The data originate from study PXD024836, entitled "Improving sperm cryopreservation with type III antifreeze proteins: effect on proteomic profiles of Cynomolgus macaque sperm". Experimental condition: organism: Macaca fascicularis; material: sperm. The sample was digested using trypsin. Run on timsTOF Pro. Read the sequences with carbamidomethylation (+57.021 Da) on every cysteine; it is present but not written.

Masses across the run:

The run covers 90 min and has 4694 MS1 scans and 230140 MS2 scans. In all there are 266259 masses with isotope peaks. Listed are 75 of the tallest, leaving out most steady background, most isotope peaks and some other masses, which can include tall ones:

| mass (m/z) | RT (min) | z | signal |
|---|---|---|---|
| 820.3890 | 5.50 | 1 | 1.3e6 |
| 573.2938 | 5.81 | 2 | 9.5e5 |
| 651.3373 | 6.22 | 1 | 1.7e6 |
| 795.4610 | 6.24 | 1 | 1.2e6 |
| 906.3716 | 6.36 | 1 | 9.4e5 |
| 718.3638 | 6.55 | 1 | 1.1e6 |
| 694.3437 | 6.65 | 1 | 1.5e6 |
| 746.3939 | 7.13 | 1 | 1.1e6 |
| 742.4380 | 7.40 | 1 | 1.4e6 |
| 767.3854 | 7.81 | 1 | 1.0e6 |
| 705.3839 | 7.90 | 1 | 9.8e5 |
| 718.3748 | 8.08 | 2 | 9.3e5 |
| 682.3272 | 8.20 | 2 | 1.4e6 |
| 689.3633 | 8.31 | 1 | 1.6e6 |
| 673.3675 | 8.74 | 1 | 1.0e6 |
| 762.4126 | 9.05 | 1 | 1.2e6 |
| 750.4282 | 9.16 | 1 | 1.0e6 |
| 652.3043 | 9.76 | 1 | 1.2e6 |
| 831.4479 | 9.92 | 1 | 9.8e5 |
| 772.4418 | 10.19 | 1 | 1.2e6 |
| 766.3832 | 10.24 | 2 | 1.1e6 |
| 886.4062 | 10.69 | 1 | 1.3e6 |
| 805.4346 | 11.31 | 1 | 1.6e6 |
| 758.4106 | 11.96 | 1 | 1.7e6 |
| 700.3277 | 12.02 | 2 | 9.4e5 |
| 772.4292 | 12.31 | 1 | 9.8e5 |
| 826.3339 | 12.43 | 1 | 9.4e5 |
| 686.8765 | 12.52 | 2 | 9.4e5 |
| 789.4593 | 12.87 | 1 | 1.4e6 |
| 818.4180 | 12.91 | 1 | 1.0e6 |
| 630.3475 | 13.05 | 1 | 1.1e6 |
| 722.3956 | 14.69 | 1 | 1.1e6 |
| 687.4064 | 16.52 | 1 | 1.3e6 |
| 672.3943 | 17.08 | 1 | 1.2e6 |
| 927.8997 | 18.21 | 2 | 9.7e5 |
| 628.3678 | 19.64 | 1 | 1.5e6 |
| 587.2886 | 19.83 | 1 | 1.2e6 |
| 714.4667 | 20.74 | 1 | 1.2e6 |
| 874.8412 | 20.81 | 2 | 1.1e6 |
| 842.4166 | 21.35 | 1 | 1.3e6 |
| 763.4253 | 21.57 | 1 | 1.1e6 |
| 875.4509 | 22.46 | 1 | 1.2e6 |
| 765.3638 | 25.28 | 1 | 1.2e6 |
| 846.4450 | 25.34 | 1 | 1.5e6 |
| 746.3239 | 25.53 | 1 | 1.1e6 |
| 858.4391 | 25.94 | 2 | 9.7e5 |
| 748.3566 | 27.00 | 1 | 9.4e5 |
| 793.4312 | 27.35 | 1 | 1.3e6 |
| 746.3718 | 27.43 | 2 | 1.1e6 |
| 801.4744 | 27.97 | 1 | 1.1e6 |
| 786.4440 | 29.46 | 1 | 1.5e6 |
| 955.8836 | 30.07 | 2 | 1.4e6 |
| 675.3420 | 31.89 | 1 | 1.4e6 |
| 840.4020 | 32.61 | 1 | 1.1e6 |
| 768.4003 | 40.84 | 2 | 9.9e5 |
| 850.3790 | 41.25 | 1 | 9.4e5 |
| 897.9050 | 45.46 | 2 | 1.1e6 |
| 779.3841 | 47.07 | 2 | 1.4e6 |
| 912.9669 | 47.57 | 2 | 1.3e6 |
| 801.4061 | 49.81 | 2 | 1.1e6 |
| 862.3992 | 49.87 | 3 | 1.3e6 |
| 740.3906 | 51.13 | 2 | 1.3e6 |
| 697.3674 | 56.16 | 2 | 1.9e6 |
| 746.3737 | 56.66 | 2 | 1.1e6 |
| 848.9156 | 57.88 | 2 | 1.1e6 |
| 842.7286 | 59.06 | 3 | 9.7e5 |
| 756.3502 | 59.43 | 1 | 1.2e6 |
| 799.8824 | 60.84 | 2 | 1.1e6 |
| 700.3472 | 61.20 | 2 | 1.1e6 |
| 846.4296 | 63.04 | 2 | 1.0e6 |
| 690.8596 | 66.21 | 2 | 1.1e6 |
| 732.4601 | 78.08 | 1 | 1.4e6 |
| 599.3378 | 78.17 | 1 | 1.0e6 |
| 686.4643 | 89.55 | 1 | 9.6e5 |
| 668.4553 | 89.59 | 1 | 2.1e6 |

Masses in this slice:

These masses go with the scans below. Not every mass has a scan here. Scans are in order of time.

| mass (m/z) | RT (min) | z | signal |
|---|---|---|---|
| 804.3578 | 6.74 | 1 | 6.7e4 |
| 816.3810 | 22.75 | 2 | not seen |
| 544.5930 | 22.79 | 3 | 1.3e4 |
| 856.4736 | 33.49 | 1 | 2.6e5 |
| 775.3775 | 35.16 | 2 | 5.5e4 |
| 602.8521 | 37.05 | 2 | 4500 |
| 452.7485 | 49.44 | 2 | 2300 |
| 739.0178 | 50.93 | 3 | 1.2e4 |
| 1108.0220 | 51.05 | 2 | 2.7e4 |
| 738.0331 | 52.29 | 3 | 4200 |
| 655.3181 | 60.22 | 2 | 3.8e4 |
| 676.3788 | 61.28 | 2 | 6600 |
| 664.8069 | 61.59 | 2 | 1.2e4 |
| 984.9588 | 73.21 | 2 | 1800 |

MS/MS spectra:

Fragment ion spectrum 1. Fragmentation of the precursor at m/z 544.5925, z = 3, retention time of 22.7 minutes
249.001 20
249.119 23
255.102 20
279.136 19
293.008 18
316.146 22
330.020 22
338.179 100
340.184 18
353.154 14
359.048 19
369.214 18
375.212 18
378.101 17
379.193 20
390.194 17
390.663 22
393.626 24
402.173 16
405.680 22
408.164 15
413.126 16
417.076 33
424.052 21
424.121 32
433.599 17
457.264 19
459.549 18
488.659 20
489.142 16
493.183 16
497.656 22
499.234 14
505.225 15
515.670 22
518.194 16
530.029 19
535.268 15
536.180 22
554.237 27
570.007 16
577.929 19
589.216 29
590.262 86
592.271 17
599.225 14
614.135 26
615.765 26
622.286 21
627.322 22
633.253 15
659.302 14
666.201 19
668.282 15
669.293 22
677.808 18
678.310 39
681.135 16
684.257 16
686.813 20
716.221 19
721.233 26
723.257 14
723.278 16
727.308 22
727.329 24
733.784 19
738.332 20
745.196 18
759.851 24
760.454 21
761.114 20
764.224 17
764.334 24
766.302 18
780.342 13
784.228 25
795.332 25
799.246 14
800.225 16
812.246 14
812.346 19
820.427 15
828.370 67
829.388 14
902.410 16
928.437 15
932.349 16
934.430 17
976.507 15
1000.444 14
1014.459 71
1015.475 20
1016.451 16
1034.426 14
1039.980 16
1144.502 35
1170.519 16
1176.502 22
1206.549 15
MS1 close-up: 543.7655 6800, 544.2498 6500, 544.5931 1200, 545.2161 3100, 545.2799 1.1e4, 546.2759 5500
ID: LFEVESVTHHDYR (0.99)
Annotation:
y2	338.179
b3	390.194
y6-H2O 2+	405.680
y8-NH3 2+	499.234
y4	590.262
y11-NH3 2+	677.808
y5	727.329
y12 2+	759.851
y6	828.370
y8	1014.459

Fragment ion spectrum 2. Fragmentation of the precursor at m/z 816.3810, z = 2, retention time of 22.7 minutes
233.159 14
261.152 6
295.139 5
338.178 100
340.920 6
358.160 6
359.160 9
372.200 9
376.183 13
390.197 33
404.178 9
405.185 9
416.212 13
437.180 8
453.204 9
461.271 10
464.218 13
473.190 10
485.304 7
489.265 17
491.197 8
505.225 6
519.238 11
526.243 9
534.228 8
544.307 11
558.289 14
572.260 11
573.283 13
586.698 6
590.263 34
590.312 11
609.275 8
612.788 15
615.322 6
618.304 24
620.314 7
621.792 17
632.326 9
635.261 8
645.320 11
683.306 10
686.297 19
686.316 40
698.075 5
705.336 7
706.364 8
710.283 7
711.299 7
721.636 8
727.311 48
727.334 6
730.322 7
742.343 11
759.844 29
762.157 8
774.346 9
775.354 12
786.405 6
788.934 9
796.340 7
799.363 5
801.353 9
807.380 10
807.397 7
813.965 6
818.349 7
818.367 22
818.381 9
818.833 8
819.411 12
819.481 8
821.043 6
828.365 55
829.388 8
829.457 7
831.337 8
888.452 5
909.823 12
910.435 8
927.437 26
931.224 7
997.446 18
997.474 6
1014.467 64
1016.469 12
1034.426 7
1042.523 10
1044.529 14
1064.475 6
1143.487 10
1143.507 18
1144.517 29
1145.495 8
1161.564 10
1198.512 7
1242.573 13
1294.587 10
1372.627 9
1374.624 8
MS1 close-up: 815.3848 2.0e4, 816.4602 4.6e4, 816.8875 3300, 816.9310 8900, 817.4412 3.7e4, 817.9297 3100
Same neutral mass as scan 1, at another charge and at about the same time. The peaks in common include scan 1's b3, y2, y4, y6, y8 and y12 2+.
ID: LFEVESVTHHDYR (0.99)
Annotation:
a2	233.159
b2	261.152
y2	338.178
internal EVE	358.160
internal FEV	376.183
b3	390.197
y3	453.204
a4	461.271
y7 2+	464.218
b4	489.265
internal THHD	491.197
internal FEVE	505.225
y9 2+	572.260
y4	590.263
a5	590.312
y10-H2O 2+	612.788
b5	618.304
y10 2+	621.792
y11 2+	686.316
b6	705.336
y5-NH3	710.283
y5	727.311
y12 2+	759.844
b7-H2O	786.405
precursor-H2O 2+	807.380
y6	828.365
y7	927.437
y8-NH3	997.446
y8	1014.467
b9	1042.523
y9	1143.507
b10-H2O	1161.564
y10	1242.573
b11	1294.587

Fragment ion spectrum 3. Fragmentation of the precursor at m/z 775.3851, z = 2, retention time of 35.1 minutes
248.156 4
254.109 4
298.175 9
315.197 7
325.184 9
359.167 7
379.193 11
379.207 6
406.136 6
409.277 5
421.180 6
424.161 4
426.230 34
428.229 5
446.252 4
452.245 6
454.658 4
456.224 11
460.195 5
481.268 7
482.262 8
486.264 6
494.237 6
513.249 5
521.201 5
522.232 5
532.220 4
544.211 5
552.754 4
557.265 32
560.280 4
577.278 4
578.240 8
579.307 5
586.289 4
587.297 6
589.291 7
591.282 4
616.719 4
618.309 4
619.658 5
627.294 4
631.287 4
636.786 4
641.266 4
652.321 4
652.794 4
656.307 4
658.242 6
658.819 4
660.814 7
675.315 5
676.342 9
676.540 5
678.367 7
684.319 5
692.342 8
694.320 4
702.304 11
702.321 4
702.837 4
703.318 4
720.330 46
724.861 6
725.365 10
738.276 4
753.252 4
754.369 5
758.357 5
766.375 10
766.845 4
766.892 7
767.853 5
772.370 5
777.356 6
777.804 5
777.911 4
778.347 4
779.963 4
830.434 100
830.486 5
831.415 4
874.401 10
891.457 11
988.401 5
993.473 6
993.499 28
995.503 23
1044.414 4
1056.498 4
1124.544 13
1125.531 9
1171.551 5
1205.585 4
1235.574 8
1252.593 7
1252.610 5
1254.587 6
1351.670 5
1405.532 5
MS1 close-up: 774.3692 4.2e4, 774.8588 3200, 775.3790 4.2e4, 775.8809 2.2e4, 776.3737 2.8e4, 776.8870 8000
ID: TPVQMYPGPTVMTK (0.99)
Annotation:
y2	248.156
b3	298.175
internal PVQ	325.184
y3	379.207
b4	426.230
internal PGPTV	452.245
internal PVQM	456.224
internal VQMY	522.232
b5	557.265
y5	579.307
y12 2+	676.342
a6	692.342
b6-H2O	702.321
b6-NH3	703.318
b6	720.330
y13 2+	724.861
y13 2+ M+1	725.365
precursor-H2O 2+	766.375
precursor-NH3 2+	766.892
y8	830.434
b8	874.401
y9	993.499
y10	1124.544
b11	1171.551
y11-NH3	1235.574
y11	1252.610
y12	1351.670

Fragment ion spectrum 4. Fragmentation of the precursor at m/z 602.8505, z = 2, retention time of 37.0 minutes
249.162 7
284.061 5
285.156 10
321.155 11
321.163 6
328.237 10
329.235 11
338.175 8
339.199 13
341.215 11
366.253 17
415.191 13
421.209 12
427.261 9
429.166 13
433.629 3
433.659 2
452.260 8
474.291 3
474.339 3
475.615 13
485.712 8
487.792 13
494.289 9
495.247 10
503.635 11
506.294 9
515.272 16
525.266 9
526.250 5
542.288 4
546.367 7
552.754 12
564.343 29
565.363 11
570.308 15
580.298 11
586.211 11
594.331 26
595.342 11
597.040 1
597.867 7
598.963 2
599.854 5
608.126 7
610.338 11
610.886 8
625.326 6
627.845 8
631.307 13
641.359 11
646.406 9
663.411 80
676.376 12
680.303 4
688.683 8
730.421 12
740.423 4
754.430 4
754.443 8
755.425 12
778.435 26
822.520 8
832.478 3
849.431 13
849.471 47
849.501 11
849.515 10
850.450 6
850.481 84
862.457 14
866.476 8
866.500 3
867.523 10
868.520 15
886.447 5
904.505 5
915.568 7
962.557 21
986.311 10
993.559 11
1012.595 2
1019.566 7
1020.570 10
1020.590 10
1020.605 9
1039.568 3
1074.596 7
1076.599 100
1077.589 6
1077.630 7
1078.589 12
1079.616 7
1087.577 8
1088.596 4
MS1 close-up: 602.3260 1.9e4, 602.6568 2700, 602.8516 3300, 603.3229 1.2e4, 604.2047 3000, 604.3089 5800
ID: KGGIADVLLYR (0.99)
Annotation:
y2-NH3	321.155
y2	338.175
b4-NH3	339.199
b5	427.261
b6-NH3	525.266
b6	542.288
y4	564.343
precursor-NH3 2+	594.331
b7	641.359
y5	663.411
b8	754.443
y6	778.435
y7	849.471
b9-H2O	849.515
b9	867.523
y8	962.557
y9	1019.566
y10	1076.599

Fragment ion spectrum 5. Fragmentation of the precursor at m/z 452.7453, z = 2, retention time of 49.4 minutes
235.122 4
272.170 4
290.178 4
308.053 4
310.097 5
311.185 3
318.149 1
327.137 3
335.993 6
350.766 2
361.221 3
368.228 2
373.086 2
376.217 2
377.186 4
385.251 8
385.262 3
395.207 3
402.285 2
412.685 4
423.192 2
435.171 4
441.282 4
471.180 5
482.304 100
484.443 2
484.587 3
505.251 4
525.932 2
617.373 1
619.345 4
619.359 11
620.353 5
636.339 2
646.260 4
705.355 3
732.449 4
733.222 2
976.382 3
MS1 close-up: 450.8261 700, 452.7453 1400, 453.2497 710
ID: DGLHPLPR (0.90)
Annotation:
y2	272.170
y3-NH3	368.228
y3	385.251
b4	423.192
y4	482.304
y5	619.359
y6	732.449

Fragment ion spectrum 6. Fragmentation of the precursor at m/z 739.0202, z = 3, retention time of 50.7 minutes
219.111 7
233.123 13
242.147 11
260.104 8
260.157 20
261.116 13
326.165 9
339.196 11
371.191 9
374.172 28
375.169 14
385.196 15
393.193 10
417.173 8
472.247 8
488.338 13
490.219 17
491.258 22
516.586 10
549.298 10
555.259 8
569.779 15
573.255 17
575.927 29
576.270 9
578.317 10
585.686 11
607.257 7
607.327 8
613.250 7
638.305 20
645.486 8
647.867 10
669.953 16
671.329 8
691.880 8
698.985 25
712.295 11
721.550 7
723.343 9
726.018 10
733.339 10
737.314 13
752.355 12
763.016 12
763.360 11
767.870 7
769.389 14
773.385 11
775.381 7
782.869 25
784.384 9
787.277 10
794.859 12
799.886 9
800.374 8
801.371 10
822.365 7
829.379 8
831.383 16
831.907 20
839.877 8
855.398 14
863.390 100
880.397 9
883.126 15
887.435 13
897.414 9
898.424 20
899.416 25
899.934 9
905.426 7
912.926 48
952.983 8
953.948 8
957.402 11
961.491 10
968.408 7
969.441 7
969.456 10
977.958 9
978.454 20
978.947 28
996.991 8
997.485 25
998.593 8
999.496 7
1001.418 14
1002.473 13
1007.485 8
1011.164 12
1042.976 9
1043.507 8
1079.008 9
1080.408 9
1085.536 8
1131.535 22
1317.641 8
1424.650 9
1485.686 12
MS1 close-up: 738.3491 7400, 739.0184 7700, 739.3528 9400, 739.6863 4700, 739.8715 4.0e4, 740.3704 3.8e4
ID: YPPGGTPVEVSKDDPGEVMQL (0.90)
Annotation:
a2	233.123
y2-H2O	242.147
y2	260.157
b2	261.116
y3-NH3	374.172
b6-H2O	555.259
b6	573.255
precursor-NH3 3+	733.339
b8	769.389
y7	773.385
b17 2+	863.390
b9-H2O	880.397
b9	898.424
b18 2+	912.926
b19-H2O 2+	969.456
y19 2+	977.958
b19 2+	978.454
b19 2+ M+1	978.947
b10	997.485
y10	1131.535
y12	1317.641
b14-H2O	1424.650

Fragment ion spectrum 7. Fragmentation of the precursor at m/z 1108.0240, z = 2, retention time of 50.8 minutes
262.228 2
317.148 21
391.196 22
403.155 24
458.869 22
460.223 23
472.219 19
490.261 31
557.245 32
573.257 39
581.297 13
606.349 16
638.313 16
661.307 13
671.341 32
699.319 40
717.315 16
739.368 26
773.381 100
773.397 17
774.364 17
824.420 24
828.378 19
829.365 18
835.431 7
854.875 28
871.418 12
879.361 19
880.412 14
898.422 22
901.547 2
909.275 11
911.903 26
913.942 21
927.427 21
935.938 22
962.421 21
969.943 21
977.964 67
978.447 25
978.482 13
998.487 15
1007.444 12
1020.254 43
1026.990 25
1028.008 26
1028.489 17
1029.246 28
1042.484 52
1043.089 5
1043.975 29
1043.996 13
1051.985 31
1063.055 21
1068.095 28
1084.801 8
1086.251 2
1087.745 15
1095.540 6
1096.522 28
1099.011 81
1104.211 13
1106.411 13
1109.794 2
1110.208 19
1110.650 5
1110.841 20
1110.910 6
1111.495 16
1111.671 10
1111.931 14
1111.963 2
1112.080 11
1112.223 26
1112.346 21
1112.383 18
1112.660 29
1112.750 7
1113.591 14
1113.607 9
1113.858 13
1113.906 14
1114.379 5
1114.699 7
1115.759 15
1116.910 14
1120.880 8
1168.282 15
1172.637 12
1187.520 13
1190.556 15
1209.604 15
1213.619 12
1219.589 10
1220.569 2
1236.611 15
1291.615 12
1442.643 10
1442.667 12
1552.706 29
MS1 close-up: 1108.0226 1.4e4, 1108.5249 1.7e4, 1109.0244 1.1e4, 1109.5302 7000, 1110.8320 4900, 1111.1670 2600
The same neutral mass as scan 6, in a different charge state and at about the same time. Recurring here: scan 6's b6, b9, b19 2+, y7 and y19 2+.
ID: YPPGGTPVEVSKDDPGEVMQL (0.90)
Annotation:
y3	391.196
b5	472.219
y4	490.261
b6	573.257
y7	773.381
b17-NH3 2+	854.875
b9-H2O	880.412
b9	898.422
b19-NH3 2+	969.943
y19 2+	977.964
b19 2+	978.447
b20 2+	1042.484
precursor-H2O 2+	1099.011
b14	1442.667

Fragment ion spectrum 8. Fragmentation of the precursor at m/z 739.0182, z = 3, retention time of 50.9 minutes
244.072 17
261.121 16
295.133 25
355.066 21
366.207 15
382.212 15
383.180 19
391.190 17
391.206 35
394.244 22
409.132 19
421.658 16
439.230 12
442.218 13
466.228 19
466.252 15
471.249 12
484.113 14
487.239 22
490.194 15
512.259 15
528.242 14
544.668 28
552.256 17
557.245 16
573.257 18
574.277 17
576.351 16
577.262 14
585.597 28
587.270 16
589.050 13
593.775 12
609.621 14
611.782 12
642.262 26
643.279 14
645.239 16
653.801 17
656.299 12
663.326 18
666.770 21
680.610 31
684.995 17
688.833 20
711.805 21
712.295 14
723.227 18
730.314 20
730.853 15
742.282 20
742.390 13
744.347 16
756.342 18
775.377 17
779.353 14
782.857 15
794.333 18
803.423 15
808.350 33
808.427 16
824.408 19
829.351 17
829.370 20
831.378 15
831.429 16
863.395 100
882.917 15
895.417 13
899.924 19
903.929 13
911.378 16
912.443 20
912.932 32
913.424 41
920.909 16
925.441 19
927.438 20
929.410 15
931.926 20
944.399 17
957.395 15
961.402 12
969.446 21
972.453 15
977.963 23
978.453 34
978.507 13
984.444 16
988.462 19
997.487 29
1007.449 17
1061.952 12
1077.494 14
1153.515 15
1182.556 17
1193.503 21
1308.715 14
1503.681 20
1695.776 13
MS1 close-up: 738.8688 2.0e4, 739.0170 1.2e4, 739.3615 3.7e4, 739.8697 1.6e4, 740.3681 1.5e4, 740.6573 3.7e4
Same neutral mass as scan 7, in a different charge state and at about the same time. Recurring here: scan 7's b6, b19 2+, y3 and y19 2+.
ID: YPPGGTPVEVSKDDPGEVMQL (0.90)
Annotation:
b2	261.121
y3	391.206
b6	573.257
y7-NH3	756.342
b17 2+	863.395
b18-H2O 2+	903.929
b18 2+	912.932
b19-H2O 2+	969.446
y19 2+	977.963
b19 2+	978.453
b10	997.487

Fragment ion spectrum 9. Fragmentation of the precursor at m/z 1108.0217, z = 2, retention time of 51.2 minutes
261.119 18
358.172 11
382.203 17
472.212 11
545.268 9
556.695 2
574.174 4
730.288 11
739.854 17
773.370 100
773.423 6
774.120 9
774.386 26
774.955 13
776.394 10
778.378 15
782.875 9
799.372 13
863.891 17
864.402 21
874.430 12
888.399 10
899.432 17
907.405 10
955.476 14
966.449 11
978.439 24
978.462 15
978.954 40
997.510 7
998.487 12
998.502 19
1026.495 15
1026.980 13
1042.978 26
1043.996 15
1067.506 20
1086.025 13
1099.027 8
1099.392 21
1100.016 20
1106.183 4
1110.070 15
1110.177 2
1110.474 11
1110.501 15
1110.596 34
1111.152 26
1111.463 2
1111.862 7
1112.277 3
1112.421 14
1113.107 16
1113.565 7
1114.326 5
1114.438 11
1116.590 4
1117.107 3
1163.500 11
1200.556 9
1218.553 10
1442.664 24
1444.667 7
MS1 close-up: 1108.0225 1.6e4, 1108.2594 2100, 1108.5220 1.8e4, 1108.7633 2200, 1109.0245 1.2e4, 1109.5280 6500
Same precursor as scan 7 and at about the same time. Recurring here: scan 7's b5, b14 and b19 2+.
ID: YPPGGTPVEVSKDDPGEVMQL (0.90)
Annotation:
b2	261.119
b3	358.172
b5	472.212
y14 2+	773.370
y16-NH3 2+	863.891
y8	888.399
b19 2+	978.462
b10	997.510
y20 2+	1026.495
precursor-H2O 2+	1099.027
y11-H2O	1200.556
y11	1218.553
b14	1442.664

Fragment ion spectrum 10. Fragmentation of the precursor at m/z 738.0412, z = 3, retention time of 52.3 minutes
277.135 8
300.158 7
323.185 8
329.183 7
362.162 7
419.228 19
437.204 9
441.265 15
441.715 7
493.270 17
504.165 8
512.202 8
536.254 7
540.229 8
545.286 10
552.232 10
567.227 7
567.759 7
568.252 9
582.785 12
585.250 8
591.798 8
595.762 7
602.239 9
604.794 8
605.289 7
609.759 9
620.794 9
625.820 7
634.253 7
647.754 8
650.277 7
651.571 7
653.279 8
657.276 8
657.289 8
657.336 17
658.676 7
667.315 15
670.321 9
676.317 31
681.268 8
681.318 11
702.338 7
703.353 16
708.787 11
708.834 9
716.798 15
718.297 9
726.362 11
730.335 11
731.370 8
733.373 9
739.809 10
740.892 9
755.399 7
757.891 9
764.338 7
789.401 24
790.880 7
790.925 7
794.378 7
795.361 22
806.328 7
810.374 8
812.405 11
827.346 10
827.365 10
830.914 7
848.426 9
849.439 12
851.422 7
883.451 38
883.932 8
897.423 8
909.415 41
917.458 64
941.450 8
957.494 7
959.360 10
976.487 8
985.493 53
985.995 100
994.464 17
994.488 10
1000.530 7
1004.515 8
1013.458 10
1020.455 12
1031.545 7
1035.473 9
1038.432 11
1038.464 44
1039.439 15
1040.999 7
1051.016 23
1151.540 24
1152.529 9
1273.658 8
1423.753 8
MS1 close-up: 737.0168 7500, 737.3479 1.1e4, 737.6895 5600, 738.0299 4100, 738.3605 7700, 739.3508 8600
ID: LEGFAN[+0.9840]GHLEILGAINDGDKK (0.60)
Annotation:
b3	300.158
internal HLEI	493.270
b11-H2O 2+	582.785
b11 2+	591.798
y19 3+	657.336
y6	676.317
b14-H2O 2+	703.353
y7	789.401
b8	827.365
b17 2+	883.451
y9	917.458
y19-H2O 2+	976.487
y19 2+	985.493
y19 2+ M+1	985.995
y20-H2O 2+	1040.999

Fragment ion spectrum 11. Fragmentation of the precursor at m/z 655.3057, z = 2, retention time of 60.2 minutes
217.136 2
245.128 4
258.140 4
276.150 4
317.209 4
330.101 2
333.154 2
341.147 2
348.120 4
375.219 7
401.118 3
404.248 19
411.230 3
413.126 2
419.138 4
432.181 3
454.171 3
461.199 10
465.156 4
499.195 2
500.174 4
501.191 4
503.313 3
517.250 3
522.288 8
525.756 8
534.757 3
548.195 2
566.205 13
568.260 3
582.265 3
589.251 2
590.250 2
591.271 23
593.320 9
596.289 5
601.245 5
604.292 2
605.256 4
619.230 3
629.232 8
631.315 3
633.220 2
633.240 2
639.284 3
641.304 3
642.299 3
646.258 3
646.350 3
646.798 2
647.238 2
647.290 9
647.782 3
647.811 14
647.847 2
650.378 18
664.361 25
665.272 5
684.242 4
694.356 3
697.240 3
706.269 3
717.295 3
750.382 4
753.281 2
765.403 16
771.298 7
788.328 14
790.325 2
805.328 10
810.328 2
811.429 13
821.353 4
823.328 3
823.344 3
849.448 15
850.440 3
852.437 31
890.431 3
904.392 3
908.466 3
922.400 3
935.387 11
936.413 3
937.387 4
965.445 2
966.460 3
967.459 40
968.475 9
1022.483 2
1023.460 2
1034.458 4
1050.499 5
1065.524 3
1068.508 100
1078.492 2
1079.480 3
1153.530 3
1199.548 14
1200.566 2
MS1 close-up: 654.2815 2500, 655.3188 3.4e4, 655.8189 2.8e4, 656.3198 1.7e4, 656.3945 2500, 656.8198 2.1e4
ID: GVMD[-18.0106]NFAAFVEK (0.70)
Annotation:
y2-H2O	258.140
y2	276.150
y3	375.219
b5	499.195
y4	522.288
y10-H2O 2+	568.260
y5	593.320
b6-NH3	629.232
b6	646.258
y6-H2O	646.350
precursor-NH3 2+	646.798
y6	664.361
b7	717.295
b8-NH3	771.298
b8	788.328
y7	811.429
b9	935.387
y9	1022.483
b10	1034.458
y10	1153.530

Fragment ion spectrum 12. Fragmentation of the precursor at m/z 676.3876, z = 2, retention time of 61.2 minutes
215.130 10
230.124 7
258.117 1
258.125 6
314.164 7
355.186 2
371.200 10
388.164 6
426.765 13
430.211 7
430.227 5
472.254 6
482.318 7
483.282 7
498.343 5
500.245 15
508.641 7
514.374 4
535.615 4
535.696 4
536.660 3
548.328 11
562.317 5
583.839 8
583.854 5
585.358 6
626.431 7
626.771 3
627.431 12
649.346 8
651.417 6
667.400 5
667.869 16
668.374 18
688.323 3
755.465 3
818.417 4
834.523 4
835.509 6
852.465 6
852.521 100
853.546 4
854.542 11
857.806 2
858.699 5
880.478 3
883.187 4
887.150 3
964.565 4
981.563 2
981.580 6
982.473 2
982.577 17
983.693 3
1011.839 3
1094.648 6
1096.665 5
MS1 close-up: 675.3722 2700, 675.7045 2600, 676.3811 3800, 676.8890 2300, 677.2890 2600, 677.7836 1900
ID: WALEPEKPLLR (0.99)
Annotation:
a2	230.124
b2	258.125
b3	371.200
y7 2+	426.765
a4	472.254
y4	498.343
b4	500.245
y5	626.431
precursor-NH3 2+	667.869
precursor-NH3 2+ M+1	668.374
y6	755.465
y7-H2O	834.523
y7-NH3	835.509
y7	852.521
y8	981.580
y9	1094.648

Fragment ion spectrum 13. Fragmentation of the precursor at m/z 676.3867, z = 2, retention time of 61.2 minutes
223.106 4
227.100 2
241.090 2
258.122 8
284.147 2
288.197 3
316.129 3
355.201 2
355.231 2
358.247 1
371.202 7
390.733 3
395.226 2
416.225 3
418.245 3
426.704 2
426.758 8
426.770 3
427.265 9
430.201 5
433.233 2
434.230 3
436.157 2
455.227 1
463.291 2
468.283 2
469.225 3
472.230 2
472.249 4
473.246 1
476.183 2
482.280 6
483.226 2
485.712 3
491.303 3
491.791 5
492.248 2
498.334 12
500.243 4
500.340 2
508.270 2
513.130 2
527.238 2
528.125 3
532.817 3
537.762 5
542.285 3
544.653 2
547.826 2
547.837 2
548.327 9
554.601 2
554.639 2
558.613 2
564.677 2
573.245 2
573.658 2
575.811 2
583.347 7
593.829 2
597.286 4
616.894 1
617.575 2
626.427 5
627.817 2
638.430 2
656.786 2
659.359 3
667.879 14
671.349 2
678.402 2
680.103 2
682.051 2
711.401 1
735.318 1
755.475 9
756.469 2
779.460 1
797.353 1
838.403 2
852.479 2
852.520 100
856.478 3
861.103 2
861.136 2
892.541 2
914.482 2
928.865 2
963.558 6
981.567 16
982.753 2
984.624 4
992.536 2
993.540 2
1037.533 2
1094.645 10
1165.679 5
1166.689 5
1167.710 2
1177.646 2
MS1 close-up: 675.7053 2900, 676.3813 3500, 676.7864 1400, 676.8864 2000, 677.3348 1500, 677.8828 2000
The same precursor as scan 12 and at about the same time. Recurring here: that scan's b4, y4, y5, y6, y7, y7 2+, y8 and y9.
ID: WALEPEKPLLR (0.99)
Annotation:
internal EP	227.100
b2	258.122
y2	288.197
b3	371.202
y7-NH3 2+	418.245
y7 2+	426.770
internal LEPE	469.225
a4	472.249
y8-H2O 2+	482.280
y4	498.334
b4	500.243
y9 2+	547.837
y10 2+	583.347
b5	597.286
y5	626.427
precursor-NH3 2+	667.879
y6	755.475
y7	852.520
y8-H2O	963.558
y8	981.567
y9	1094.645
y10	1165.679
y10 M+1	1166.689
b10	1177.646

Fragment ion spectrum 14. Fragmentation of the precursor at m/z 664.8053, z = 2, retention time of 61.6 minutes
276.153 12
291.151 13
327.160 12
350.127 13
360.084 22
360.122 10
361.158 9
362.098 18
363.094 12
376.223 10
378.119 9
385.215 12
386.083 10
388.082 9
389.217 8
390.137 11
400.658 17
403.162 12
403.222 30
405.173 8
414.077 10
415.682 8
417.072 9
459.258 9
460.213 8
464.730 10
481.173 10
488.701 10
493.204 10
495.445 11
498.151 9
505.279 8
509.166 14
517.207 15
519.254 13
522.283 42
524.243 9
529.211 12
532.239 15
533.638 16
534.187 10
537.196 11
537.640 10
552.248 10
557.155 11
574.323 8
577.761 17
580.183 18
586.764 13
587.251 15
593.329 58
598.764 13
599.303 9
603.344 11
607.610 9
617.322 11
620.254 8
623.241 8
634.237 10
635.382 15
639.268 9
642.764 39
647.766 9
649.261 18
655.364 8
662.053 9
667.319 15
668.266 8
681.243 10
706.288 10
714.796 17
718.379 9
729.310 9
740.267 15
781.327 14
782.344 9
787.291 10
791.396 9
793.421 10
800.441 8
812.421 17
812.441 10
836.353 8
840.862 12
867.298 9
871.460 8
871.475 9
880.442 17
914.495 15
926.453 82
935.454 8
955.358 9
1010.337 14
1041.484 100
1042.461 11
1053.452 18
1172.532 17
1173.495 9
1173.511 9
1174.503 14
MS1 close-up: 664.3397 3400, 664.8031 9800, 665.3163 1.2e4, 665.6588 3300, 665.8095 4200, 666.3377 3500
ID: GVMDN[+0.9840]FAAFVEK (0.55)
Annotation:
y2	276.153
internal MDN[+0.9840]	362.098
internal AAFV	389.217
b4	403.162
internal N[+0.9840]FAA	405.173
internal MDN[+0.9840]F	509.166
y4	522.283
y10-H2O 2+	577.761
y10 2+	586.764
y5	593.329
y7-H2O	793.421
y8	926.453
y9	1041.484
b10	1053.452
y10	1172.532

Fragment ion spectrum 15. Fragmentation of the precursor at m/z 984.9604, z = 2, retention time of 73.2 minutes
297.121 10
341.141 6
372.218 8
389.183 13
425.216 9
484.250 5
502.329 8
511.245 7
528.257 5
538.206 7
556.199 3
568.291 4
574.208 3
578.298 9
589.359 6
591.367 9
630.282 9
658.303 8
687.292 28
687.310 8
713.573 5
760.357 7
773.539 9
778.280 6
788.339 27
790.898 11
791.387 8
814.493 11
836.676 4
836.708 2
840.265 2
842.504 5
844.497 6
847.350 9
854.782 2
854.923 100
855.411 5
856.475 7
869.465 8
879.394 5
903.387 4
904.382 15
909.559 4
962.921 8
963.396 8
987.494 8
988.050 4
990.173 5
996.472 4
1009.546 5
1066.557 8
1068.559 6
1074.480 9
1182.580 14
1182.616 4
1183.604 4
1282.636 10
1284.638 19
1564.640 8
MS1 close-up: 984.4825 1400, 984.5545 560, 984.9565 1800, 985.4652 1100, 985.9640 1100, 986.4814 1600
ID: MEPSEITN[+0.9840]GCFLSILTR (0.98)
Annotation:
y3-NH3	372.218
y4	502.329
internal PSEIT	528.257
b5-H2O	556.199
b5	574.208
y5	589.359
b6	687.292
b7	788.339
y15 2+	854.923
y8	1009.546
y9	1066.557
y11	1282.636

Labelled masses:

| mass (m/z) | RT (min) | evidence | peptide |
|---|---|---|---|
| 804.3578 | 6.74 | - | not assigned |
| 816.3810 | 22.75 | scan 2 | LFEVESVTHHDYR |
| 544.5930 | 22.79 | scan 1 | LFEVESVTHHDYR |
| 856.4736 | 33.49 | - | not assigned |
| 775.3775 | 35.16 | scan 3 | TPVQMYPGPTVMTK |
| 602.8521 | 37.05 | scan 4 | KGGIADVLLYR |
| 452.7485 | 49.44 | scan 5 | DGLHPLPR |
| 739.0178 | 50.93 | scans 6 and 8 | YPPGGTPVEVSKDDPGEVMQL |
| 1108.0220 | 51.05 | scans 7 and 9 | YPPGGTPVEVSKDDPGEVMQL |
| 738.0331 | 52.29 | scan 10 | LEGFAN[+0.9840]GHLEILGAINDGDKK (uncertain) |
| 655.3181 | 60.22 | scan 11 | GVMD[-18.0106]NFAAFVEK (uncertain) |
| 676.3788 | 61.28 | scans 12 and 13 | WALEPEKPLLR |
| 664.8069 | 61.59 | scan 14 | GVMDN[+0.9840]FAAFVEK (uncertain) |
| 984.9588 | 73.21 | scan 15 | MEPSEITN[+0.9840]GCFLSILTR |